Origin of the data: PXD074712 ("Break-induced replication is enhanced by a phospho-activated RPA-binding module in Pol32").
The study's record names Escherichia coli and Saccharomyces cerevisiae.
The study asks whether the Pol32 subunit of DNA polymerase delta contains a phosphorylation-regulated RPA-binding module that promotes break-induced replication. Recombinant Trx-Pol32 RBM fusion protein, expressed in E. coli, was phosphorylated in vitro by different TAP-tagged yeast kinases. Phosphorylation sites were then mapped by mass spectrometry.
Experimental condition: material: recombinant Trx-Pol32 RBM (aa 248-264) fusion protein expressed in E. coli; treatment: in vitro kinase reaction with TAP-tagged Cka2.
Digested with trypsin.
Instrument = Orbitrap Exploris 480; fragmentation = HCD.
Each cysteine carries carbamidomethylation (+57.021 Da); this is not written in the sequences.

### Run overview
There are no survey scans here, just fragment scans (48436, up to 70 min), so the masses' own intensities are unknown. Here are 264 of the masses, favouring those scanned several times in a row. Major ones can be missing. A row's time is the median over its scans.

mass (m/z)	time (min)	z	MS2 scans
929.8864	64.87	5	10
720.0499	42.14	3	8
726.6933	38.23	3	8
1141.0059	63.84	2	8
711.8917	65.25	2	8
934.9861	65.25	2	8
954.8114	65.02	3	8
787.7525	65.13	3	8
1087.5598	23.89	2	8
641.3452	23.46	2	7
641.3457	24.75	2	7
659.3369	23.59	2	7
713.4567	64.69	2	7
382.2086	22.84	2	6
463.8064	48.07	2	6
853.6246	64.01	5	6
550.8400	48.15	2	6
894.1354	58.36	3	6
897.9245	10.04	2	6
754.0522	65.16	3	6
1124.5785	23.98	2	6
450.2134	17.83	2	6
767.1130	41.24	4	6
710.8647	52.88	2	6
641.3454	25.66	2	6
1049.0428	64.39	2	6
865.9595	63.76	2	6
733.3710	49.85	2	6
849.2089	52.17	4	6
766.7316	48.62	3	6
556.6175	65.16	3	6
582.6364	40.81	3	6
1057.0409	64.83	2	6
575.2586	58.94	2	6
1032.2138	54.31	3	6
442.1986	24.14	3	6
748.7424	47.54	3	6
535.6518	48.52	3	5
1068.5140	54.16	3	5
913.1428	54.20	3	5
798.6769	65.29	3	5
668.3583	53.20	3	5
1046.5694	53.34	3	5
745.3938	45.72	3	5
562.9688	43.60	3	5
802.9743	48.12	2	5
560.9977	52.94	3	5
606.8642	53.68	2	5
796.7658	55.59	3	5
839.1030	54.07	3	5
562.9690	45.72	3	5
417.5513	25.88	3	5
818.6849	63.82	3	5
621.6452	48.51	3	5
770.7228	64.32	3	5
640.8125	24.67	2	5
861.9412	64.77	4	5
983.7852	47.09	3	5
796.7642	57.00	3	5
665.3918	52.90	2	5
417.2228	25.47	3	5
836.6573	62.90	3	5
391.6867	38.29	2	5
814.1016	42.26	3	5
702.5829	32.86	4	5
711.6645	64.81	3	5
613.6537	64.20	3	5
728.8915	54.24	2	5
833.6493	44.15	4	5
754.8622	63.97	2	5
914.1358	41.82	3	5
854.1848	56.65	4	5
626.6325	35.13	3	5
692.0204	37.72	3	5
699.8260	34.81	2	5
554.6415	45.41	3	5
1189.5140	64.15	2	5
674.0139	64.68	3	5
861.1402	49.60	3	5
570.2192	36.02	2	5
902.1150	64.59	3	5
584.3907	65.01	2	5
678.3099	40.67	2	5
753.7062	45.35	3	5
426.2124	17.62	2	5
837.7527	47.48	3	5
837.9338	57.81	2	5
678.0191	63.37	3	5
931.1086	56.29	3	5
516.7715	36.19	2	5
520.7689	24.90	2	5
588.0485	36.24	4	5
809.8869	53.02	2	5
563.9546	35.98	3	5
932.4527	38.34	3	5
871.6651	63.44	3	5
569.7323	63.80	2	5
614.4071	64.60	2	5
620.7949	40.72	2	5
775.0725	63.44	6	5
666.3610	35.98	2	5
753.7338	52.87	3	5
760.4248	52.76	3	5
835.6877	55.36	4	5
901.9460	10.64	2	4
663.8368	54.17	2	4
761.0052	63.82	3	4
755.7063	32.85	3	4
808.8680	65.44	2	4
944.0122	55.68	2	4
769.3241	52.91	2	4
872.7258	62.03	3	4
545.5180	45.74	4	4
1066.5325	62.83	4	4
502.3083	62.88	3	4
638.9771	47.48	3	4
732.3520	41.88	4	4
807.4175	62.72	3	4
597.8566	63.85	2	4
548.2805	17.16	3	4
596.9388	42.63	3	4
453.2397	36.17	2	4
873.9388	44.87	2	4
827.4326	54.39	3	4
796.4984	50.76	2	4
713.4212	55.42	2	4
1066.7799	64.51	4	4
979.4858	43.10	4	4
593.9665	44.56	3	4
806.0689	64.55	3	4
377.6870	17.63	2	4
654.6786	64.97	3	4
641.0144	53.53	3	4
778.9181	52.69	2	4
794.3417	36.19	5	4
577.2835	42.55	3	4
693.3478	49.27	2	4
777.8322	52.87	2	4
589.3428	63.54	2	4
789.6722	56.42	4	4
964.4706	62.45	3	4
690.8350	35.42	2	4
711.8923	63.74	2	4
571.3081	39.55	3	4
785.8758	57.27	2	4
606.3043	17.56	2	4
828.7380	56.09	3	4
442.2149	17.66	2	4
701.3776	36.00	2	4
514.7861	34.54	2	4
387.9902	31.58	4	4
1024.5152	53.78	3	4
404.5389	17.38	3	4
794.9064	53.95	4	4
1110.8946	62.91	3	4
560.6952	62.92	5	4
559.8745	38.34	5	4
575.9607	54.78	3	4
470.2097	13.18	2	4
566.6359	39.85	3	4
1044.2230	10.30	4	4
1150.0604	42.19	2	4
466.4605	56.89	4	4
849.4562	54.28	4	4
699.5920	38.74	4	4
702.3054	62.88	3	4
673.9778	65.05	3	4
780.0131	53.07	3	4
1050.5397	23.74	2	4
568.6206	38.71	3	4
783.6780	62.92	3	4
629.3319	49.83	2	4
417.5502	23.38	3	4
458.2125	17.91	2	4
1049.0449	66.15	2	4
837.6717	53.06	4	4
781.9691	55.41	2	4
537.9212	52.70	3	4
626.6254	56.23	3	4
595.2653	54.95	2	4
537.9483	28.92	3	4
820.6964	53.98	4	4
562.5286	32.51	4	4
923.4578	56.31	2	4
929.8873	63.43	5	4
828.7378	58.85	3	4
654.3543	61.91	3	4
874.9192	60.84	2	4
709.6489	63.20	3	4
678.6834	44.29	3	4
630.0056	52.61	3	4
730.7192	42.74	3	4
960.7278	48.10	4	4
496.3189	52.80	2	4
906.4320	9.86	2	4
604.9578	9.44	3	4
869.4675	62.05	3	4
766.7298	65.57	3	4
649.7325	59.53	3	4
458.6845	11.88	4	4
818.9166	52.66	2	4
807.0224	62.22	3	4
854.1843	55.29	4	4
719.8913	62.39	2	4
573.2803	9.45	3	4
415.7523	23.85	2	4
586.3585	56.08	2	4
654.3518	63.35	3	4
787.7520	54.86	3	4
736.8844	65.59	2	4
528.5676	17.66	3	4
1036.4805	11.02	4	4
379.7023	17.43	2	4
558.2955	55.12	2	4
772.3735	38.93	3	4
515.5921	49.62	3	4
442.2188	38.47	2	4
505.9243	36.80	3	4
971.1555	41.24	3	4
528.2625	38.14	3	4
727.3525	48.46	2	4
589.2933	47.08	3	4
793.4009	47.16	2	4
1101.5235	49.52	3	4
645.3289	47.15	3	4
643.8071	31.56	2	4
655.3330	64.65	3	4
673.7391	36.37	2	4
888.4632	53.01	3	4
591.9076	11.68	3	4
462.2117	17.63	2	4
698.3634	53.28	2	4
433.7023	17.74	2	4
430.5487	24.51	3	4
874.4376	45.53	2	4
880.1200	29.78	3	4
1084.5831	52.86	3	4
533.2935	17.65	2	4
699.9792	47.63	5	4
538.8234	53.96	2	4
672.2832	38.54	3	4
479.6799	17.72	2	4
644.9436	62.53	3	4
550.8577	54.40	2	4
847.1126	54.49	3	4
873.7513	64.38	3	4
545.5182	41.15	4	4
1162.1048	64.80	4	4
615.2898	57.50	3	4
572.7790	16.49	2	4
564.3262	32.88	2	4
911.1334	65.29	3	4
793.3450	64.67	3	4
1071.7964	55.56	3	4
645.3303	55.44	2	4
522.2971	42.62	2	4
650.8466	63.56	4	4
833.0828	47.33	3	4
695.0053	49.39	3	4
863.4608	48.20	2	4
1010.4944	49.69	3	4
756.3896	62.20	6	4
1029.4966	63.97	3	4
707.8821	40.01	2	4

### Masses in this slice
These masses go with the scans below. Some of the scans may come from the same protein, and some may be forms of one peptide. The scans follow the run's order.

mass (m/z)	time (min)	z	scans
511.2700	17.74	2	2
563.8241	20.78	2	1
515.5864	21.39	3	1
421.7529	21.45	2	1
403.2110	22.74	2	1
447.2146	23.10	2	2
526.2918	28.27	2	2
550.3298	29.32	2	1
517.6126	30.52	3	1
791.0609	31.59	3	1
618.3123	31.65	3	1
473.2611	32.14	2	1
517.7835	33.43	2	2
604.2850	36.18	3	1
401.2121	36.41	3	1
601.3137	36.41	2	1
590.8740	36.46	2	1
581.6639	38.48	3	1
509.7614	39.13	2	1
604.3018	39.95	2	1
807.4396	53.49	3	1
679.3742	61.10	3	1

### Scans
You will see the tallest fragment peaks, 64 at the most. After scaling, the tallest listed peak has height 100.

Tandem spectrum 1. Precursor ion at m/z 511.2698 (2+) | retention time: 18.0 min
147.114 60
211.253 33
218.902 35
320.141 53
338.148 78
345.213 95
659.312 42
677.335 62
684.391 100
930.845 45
Annotated peaks: {"y1": 147.114, "y3": 345.213, "y6": 684.391, "b3": 338.148, "b6": 677.335, "b3-H2O": 320.141, "b6-H2O": 659.312}
Rank 1: EAHPEIPTK, 90%
Source protein: Lipoyl synthase (lipA, P60718)

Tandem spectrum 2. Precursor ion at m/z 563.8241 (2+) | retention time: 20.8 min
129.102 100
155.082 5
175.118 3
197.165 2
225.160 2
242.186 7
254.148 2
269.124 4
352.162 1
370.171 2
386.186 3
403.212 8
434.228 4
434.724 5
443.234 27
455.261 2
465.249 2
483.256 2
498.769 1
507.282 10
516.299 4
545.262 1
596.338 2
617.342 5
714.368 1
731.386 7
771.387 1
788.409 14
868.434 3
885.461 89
Annotated peaks: {"y1": 175.118, "y3": 403.212, "y4": 516.299, "y5": 617.342, "y6": 731.386, "y7": 788.409, "y8": 885.461, "y8++": 443.234, "y9++": 507.282, "b2": 242.186, "y3-NH3": 386.186, "y7-NH3": 771.387, "y8-NH3": 868.434, "y8-H2O++": 434.228, "y8-NH3++": 434.724, "y9-NH3++": 498.769, "b2-NH3": 225.160, "internal-PG": 155.082, "internal-PGN": 269.124, "internal-PGNT": 370.171, "internal-PGNTL": 483.256}
Rank 1: IKPGNTLPMR, 99%
Source protein: Large ribosomal subunit protein uL2 (rplB, P60424)

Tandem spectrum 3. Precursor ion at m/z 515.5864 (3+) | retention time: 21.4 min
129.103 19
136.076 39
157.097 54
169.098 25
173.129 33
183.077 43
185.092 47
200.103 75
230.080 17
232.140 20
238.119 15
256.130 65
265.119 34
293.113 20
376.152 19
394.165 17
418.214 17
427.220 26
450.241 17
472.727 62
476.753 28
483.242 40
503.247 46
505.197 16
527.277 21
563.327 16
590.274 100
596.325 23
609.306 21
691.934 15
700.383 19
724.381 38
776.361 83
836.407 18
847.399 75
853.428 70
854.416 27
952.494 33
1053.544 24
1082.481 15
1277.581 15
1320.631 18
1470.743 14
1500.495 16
Annotated peaks: {"y2": 232.140, "y4": 483.242, "y5": 596.325, "y6": 724.381, "y7": 853.428, "y7++": 427.220, "y8": 952.494, "y8++": 476.753, "y9": 1053.544, "y9++": 527.277, "b2": 200.103, "y7-NH3": 836.407, "y7-H2O++": 418.214, "b2-NH3": 183.077, "Y immonium": 136.076}
Rank 1: AQEYTVEQLNHGR, 99%
Source protein: Protein translocase subunit SecF (secF, P0AG95)

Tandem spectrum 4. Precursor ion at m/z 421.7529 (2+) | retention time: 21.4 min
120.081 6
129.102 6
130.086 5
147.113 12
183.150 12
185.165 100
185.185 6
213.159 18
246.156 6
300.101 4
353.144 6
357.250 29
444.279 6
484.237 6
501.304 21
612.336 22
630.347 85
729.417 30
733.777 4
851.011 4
Annotated peaks: {"y1": 147.113, "y4": 444.279, "y5": 501.304, "y6": 630.347, "y7": 729.417, "b2": 213.159, "y1-H2O": 129.102, "y1-NH3": 130.086, "y6-H2O": 612.336, "a2": 185.165}
Rank 1: LVEGVTPK, 99%
Source protein: Multicopy suppressor of SEC21 protein 27 (MST27, P53176, Saccharomyces cerevisiae) (or a close relative)

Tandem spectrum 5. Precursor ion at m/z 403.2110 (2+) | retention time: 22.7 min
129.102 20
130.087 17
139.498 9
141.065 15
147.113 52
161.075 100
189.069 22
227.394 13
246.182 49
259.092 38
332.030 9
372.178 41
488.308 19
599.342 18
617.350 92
Annotated peaks: {"y1": 147.113, "y2": 246.182, "y4": 488.308, "y5": 617.350, "b2": 189.069, "y1-H2O": 129.102, "y1-NH3": 130.087, "y5-H2O": 599.342, "a2": 161.075, "internal-EE": 259.092, "internal-EEI": 372.178}
Rank 1: GMEEIVK, 98%
Source protein: Hydrogenase-2 large chain (hybC, P0ACE1)

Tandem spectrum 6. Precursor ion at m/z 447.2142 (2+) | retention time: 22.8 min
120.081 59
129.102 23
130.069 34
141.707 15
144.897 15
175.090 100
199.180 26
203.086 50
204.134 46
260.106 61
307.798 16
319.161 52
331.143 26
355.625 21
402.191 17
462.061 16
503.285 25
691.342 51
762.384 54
Annotated peaks: {"y2": 204.134, "y3": 319.161, "y5": 503.285, "y7": 691.342, "y8": 762.384, "b2": 203.086, "b3": 260.106, "y1-H2O": 129.102, "a2": 175.090, "internal-AGMA": 331.143}
Rank 1: MAGMAIDGK, 99%
Source protein: NADH-quinone oxidoreductase subunit I (nuoI, P0AFD8)

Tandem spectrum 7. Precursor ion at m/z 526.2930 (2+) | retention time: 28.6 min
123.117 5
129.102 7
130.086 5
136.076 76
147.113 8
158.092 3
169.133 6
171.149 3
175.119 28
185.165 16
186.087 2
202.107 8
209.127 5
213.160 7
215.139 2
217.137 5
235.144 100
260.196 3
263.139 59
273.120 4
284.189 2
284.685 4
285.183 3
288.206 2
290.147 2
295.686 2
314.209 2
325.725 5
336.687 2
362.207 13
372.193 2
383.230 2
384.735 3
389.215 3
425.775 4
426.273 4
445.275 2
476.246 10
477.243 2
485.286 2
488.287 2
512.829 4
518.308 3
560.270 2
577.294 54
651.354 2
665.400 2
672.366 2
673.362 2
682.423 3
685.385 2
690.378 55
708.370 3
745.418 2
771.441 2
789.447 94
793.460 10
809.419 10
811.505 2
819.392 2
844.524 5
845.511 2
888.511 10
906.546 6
Annotated peaks: {"y1": 175.119, "y2": 290.147, "y3": 389.215, "y4": 476.246, "y5": 577.294, "y6": 690.378, "y7": 789.447, "y8": 888.511, "b2": 263.139, "b3": 362.207, "y1-NH3": 158.092, "y2-NH3": 273.120, "y5-NH3": 560.270, "y6-H2O": 672.366, "y6-H2O++": 336.687, "y7-H2O": 771.441, "a2": 235.144, "internal-VI-CO": 185.165, "internal-VI": 213.160, "internal-IT": 215.139, "internal-VIT": 314.209, "Y immonium": 136.076}
Rank 1: YVVITSVDR, 99%
Source protein: Lipoyl synthase (lipA, P60718)

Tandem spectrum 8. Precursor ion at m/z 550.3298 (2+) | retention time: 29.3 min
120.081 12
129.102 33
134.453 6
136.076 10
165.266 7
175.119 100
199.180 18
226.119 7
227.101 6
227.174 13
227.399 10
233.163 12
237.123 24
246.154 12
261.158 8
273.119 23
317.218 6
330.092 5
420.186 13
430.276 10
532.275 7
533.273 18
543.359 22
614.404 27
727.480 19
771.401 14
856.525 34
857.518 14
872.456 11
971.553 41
Annotated peaks: {"y1": 175.119, "y2": 246.154, "y4": 430.276, "y5": 543.359, "y6": 614.404, "y7": 727.480, "y8": 856.525, "y9": 971.553, "b2-H2O": 226.119, "b2-NH3": 227.101}
Rank 1: KDELALALAR, 90%
Source protein: DNA mismatch repair protein MutL (mutL, P23367)

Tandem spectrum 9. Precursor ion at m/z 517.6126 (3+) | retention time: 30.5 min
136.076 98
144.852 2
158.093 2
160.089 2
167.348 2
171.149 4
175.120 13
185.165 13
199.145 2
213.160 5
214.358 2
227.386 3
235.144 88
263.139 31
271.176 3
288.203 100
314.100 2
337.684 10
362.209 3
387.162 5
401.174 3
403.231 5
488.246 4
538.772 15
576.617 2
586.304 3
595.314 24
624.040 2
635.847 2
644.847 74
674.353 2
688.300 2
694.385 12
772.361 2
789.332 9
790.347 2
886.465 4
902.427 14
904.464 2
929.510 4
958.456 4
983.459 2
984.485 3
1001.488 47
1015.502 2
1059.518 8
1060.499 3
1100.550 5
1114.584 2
Compared with scan 7, the neutral mass is about 499.24 Da heavier. Shared peaks include scan 7's b2, b3 and y1.
Annotated peaks: {"y1": 175.120, "y2": 288.203, "y3": 403.231, "y5": 674.353, "y5++": 337.684, "y8++": 488.246, "y9++": 538.772, "y10++": 595.314, "y11++": 644.847, "y12++": 694.385, "b2": 263.139, "b3": 362.209, "y1-NH3": 158.093, "y2-NH3": 271.176, "y6-NH3": 772.361, "y8-NH3": 958.456, "y9-NH3": 1059.518, "y10-H2O++": 586.304, "y11-H2O++": 635.847, "a2": 235.144, "internal-VV-CO": 171.149, "internal-VI-CO": 185.165, "internal-VV": 199.145, "internal-VI": 213.160, "internal-DRD": 387.162, "Y immonium": 136.076}
Rank 1: YVVITSVDRDDLR, 99%
Source protein: Lipoyl synthase (lipA, P60718)

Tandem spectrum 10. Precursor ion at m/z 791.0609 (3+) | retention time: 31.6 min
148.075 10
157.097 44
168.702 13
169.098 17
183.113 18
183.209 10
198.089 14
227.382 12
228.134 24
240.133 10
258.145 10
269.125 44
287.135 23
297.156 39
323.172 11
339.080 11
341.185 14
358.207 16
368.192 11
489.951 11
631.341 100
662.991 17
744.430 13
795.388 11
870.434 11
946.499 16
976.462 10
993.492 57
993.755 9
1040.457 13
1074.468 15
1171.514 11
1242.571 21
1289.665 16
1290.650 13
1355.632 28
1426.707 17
Annotated peaks: {"y6": 631.341, "y7": 744.430, "y9": 946.499, "y12": 1289.665, "y13": 1426.707, "y14++": 795.388, "y18++": 993.492, "b2": 157.097, "b3": 228.134, "y2-NH3": 258.145, "y3-H2O": 358.207, "b4-H2O": 297.156, "b5-H2O": 368.192, "internal-AP": 169.098, "internal-APA": 240.133, "internal-GASA": 287.135}
Rank 1: VGASAPAIDYHSQQMALPASTQK, 90%
Source protein: D-alanyl-D-alanine carboxypeptidase DacB (dacB, P24228)

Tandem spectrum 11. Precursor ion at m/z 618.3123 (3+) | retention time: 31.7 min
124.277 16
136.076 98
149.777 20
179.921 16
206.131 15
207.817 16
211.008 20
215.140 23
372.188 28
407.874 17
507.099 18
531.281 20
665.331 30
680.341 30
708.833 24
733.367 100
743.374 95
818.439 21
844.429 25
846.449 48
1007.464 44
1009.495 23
Annotated peaks: {"y4": 531.281, "y6": 743.374, "y6++": 372.188, "y7": 844.429, "y8": 1007.464, "b6": 733.367, "b7": 846.449, "b8": 1009.495, "Y immonium": 136.076}
Rank 1: RLDYQGIYTPDQVER, 90%
Source protein: Large ribosomal RNA subunit accumulation protein YceD (yceD, P0AB30)

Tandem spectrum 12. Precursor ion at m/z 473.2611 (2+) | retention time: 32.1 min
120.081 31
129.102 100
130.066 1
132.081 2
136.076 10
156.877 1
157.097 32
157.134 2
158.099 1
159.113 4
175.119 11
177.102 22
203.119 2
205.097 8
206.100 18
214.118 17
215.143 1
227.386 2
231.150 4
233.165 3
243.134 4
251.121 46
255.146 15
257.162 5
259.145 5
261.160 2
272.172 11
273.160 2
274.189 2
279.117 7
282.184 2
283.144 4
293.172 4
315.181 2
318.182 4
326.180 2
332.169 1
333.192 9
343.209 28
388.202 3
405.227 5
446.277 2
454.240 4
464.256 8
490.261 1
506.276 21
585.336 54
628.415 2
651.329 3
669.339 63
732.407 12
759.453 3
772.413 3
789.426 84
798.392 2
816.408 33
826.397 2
Annotated peaks: {"y1": 175.119, "y2": 272.172, "y3": 343.209, "y5": 585.336, "y5++": 293.172, "y6": 732.407, "y7": 789.426, "b2": 157.097, "b3": 214.118, "y2-NH3": 255.146, "y3-NH3": 326.180, "y4-H2O": 454.240, "a2": 129.102, "parent-H2O++": 464.256, "internal-GF-CO": 177.102, "internal-GF": 205.097, "internal-FL-CO": 233.165, "internal-LE": 243.134, "internal-FL": 261.160, "internal-GFL": 318.182, "F immonium": 120.081, "b2 iso1": 158.099}
Rank 1: GVGFLEAPR, 99%
Source protein: Hydrogenase-2 large chain (hybC, P0ACE1)
Probable second peptide in the scan: MFYTMVR, 2+, precursor 474.23. Ions: y2 274.189, b2 279.117, y3 405.227, y4 506.276, y5 669.339, y6 816.408

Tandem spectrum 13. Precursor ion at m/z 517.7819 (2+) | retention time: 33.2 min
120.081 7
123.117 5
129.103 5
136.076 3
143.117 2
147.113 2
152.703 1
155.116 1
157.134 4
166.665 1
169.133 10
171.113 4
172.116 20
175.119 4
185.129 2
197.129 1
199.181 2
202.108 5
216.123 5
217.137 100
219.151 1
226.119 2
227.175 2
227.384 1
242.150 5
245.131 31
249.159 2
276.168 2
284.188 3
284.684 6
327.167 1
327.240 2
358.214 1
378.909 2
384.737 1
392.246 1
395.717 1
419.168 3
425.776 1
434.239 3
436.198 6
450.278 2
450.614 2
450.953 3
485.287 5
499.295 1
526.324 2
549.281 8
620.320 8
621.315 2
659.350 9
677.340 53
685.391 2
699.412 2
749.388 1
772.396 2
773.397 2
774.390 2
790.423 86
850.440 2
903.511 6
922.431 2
Annotated peaks: {"y1": 175.119, "y2": 276.168, "y3": 436.198, "y4": 549.281, "y5": 620.320, "y6": 677.340, "y7": 790.423, "y7++": 395.717, "y8": 903.511, "b2": 245.131, "b3": 358.214, "y3-NH3": 419.168, "y7-NH3": 773.397, "a2": 217.137, "internal-LG-CO": 143.117, "internal-AI-CO": 157.134, "internal-LG": 171.113, "internal-AI": 185.129, "internal-IL-CO": 199.181, "internal-IL": 227.175, "internal-LGA": 242.150}
Rank 1: MILGAICTR, 90%
Source protein: Lipoyl synthase (lipA, P60718)

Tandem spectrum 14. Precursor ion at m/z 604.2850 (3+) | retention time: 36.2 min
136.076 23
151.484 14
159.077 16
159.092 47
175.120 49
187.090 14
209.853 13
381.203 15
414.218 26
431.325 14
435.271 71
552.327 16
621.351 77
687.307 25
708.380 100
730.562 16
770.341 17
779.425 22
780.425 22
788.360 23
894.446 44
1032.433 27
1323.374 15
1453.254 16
Annotated peaks: {"y1": 175.120, "y3": 435.271, "y4": 621.351, "y5": 708.380, "y6": 779.425, "y7": 894.446, "b3": 414.218, "b6": 687.307, "b7": 788.360, "b9": 1032.433, "y6-H2O++": 381.203, "b7-H2O": 770.341, "internal-AS": 159.077, "Y immonium": 136.076, "W immonium": 159.092}
Rank 1: IYHSGETEDASWFLR, 99%
Source protein: Putative esterase YheT (yheT, P45524)

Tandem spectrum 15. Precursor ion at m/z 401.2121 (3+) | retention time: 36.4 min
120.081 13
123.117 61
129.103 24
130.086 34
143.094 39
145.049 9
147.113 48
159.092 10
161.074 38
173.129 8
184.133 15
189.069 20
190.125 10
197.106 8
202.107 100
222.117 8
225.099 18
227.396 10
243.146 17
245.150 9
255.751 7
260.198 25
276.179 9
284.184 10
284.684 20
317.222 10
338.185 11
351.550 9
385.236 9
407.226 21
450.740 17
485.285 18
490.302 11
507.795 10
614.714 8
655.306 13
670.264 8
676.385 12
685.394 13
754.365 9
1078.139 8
Annotated peaks: {"y1": 147.113, "y2": 260.198, "y4": 490.302, "y5": 676.385, "y6++": 407.226, "y7++": 450.740, "b2": 189.069, "y1-H2O": 129.103, "y1-NH3": 130.086, "a2": 161.074, "internal-LSH": 338.185, "W immonium": 159.092}
Rank 1: GMLSHWMVIK, 99%
Source protein: Hydrogenase-2 large chain (hybC, P0ACE1)

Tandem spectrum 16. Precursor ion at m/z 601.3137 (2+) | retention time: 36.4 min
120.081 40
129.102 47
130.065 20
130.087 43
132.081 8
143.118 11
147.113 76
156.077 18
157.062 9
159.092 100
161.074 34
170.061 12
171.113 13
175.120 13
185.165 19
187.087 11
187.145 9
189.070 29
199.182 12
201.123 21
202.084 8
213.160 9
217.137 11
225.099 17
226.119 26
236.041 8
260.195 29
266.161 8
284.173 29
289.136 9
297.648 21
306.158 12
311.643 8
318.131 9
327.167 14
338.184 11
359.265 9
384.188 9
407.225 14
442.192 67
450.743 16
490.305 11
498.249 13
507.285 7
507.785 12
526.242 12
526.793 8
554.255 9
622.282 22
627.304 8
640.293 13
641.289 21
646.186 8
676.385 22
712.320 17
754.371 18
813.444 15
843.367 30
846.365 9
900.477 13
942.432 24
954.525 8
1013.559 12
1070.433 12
Same neutral mass as scan 15, at another charge and at about the same time. The peaks in common include scan 15's b2, y1, y2, y4, y5, y6++ and y7++.
Annotated peaks: {"y1": 147.113, "y2": 260.195, "y3": 359.265, "y4": 490.305, "y5": 676.385, "y6": 813.444, "y6++": 407.225, "y7": 900.477, "y7++": 450.743, "y8": 1013.559, "y8++": 507.285, "b2": 189.070, "b5": 526.242, "b6": 712.320, "b7": 843.367, "b8": 942.432, "y1-H2O": 129.102, "y1-NH3": 130.087, "a2": 161.074, "a5": 498.249, "internal-VI-CO": 185.165, "internal-LS": 201.123, "internal-VI": 213.160, "internal-SH": 225.099, "internal-LSH": 338.184, "internal-HWMV": 554.255, "W immonium": 159.092}
Rank 1: GMLSHWMVIK, 99%
Source protein: Hydrogenase-2 large chain (hybC, P0ACE1)

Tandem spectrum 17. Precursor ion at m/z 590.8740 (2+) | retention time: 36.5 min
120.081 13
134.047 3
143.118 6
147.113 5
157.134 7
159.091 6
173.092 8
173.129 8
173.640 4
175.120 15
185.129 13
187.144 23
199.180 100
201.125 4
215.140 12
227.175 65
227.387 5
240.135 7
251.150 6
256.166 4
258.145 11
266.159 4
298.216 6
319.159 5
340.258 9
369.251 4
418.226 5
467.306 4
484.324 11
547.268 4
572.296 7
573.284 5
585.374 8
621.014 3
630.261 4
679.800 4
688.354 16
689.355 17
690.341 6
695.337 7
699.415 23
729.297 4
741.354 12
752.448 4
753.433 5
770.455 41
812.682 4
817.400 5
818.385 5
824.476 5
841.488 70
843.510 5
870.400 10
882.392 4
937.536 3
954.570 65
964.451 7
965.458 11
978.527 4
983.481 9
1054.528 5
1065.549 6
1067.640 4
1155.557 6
Annotated peaks: {"y1": 175.120, "y4": 484.324, "y5": 585.374, "y6": 699.415, "y7": 770.455, "y8": 841.488, "y9": 954.570, "y10": 1067.640, "b2": 227.175, "b3": 340.258, "y7-H2O": 752.448, "y7-NH3": 753.433, "y9-NH3": 937.536, "a2": 199.180, "internal-IA-CO": 157.134, "internal-IA": 185.129, "internal-IAA": 256.166, "internal-IIAA": 369.251}
Rank 1: IIIAANTPVLR, 99%
Source protein: Large ribosomal subunit protein eL30 (RPL30, P14120, Saccharomyces cerevisiae)

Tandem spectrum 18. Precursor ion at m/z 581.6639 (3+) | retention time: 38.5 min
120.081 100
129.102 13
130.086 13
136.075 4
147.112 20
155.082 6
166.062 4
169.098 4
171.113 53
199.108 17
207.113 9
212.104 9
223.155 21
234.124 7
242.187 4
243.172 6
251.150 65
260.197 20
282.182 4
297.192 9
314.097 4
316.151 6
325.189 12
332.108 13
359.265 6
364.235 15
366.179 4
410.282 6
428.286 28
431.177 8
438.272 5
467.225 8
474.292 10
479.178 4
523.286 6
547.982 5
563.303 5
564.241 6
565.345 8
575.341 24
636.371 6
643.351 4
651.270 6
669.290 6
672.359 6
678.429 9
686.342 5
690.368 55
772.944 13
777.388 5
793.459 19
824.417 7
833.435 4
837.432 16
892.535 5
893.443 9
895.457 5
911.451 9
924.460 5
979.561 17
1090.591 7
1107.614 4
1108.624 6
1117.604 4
Annotated peaks: {"y1": 147.112, "y2": 260.197, "y4": 428.286, "y5": 565.345, "y6": 678.429, "y7": 793.459, "y9": 979.561, "y10": 1107.614, "y15++": 772.944, "y16+++": 547.982, "b2": 199.108, "b6": 523.286, "b7": 636.371, "y1-H2O": 129.102, "y1-NH3": 130.086, "y2-H2O": 242.187, "y2-NH3": 243.172, "y10-NH3": 1090.591, "a2": 171.113, "internal-PGG": 212.104, "internal-PAI": 282.182, "internal-PGGL": 325.189, "internal-DLH": 366.179, "internal-PGGLL": 438.272, "y10 iso1": 1108.624}
Rank 1: TPPGGLLQSVDLHPAIK, 99%
Source protein: DNA mismatch repair protein MutL (mutL, P23367)

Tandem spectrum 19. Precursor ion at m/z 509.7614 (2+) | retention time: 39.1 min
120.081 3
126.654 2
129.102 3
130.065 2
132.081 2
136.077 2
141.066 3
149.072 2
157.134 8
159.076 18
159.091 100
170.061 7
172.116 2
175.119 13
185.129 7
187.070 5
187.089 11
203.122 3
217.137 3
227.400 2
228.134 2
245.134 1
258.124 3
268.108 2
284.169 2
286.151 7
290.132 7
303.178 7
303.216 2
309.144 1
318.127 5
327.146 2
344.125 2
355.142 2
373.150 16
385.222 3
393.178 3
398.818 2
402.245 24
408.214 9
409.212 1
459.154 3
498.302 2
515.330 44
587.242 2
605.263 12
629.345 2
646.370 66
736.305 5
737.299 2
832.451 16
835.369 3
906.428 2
Annotated peaks: {"y1": 175.119, "y2": 303.178, "y3": 402.245, "y4": 515.330, "y5": 646.370, "y6": 832.451, "b2": 187.070, "b3": 373.150, "y2-NH3": 286.151, "y3-NH3": 385.222, "y4-NH3": 498.302, "y5-NH3": 629.345, "y6-NH3++": 408.214, "b3-H2O": 355.142, "a2": 159.076, "internal-MI-CO": 217.137, "internal-VQ": 228.134, "internal-MI": 245.134, "internal-AW": 258.124, "internal-WM-CO": 290.132, "internal-WM": 318.127, "W immonium": 159.091}
Rank 1: DAWMIVQR, 99%
Source protein: Hydrogenase-2 large chain (hybC, P0ACE1)

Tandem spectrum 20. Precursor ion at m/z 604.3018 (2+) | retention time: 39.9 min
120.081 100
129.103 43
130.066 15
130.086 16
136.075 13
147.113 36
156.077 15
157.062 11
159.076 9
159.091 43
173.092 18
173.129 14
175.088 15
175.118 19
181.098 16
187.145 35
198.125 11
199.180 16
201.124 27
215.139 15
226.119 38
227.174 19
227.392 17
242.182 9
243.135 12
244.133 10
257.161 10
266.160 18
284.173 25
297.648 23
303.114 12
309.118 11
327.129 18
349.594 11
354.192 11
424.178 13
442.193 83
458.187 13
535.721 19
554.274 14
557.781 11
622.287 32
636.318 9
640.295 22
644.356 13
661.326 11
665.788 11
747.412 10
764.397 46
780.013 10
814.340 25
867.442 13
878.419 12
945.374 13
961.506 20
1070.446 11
Annotated peaks: no ion series assigned
Rank 1: no peptide assigned

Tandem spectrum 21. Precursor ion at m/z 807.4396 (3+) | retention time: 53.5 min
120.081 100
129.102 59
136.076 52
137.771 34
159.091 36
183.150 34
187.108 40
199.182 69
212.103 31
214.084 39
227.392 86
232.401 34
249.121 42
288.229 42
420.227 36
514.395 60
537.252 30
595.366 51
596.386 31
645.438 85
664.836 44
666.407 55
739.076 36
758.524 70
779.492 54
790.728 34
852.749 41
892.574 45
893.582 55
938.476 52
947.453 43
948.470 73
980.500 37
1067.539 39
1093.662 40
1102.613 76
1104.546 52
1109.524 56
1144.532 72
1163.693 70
Annotated peaks: {"y5": 595.366, "y6": 666.407, "y7": 779.492, "y8": 892.574, "y11": 1163.693, "b11++": 537.252, "b12": 1144.532, "b14++": 664.836}
Rank 1: RPMAVGTGSESAIAEALLAHLGLR, 90%
Source protein: Fructose-1-phosphate phosphatase YqaB (yqaB, P77475)

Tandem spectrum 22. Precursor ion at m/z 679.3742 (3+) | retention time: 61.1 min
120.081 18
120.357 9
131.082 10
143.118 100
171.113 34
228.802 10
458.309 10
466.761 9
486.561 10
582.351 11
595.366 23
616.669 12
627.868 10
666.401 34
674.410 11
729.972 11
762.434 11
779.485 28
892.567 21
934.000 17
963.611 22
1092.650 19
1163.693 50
Relative to scan 21, the neutral mass is about 384.20 Da lighter. Recurring here: scan 21's y5, y6, y7, y8 and y11.
Annotated peaks: {"y4": 458.309, "y5": 595.366, "y6": 666.401, "y7": 779.485, "y8": 892.567, "y9": 963.611, "y10": 1092.650, "y11": 1163.693, "y11++": 582.351, "y13++": 674.410, "b2": 171.113, "a2": 143.118}
Rank 1: AVGTGSESAIAEALLAHLGLR, 99%
Source protein: Fructose-1-phosphate phosphatase YqaB (yqaB, P77475)

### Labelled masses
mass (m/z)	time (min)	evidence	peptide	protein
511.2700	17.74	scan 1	EAHPEIPTK	lipA
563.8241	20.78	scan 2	IKPGNTLPMR	rplB
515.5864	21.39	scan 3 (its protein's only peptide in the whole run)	AQEYTVEQLNHGR	secF (rests on one peptide)
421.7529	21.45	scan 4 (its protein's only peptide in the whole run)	LVEGVTPK	MST27 (or a close relative) (rests on one peptide)
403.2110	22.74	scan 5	GMEEIVK	hybC
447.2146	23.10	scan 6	MAGMAIDGK	nuoI
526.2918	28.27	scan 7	YVVITSVDR	lipA
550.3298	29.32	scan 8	KDELALALAR	mutL
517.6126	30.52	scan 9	YVVITSVDRDDLR	lipA
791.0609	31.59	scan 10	VGASAPAIDYHSQQMALPASTQK	dacB
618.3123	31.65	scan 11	RLDYQGIYTPDQVER	yceD
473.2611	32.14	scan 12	GVGFLEAPR	hybC
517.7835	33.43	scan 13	MILGAICTR	lipA
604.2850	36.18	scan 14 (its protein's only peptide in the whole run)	IYHSGETEDASWFLR	yheT (rests on one peptide)
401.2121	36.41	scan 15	GMLSHWMVIK	hybC
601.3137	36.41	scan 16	GMLSHWMVIK	hybC
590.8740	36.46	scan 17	IIIAANTPVLR	RPL30
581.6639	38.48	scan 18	TPPGGLLQSVDLHPAIK	mutL
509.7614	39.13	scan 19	DAWMIVQR	hybC
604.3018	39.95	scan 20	unknown	-
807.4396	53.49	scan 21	RPMAVGTGSESAIAEALLAHLGLR	yqaB
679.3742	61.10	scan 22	AVGTGSESAIAEALLAHLGLR	yqaB

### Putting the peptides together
- Scans 1, 7, 9 and 13: 4 peptides of Lipoyl synthase (lipA, P60718). These scans cover residues 88-96, 130-142 and 223-231 of its 321 residues.
- Scans 5, 12, 15, 16 and 19: 4 peptides of Hydrogenase-2 large chain (hybC, P0ACE1). These scans cover residues 40-46, 52-59 and 471-489 of its 567 residues.
- Scans 8 and 18: 2 peptides of DNA mismatch repair protein MutL (mutL, P23367). These scans cover residues 65-74 and 594-610 of its 615 residues.
- Scans 21 and 22: 2 peptides of Fructose-1-phosphate phosphatase YqaB (yqaB, P77475). These scans cover residues 103-126 of its 188 residues.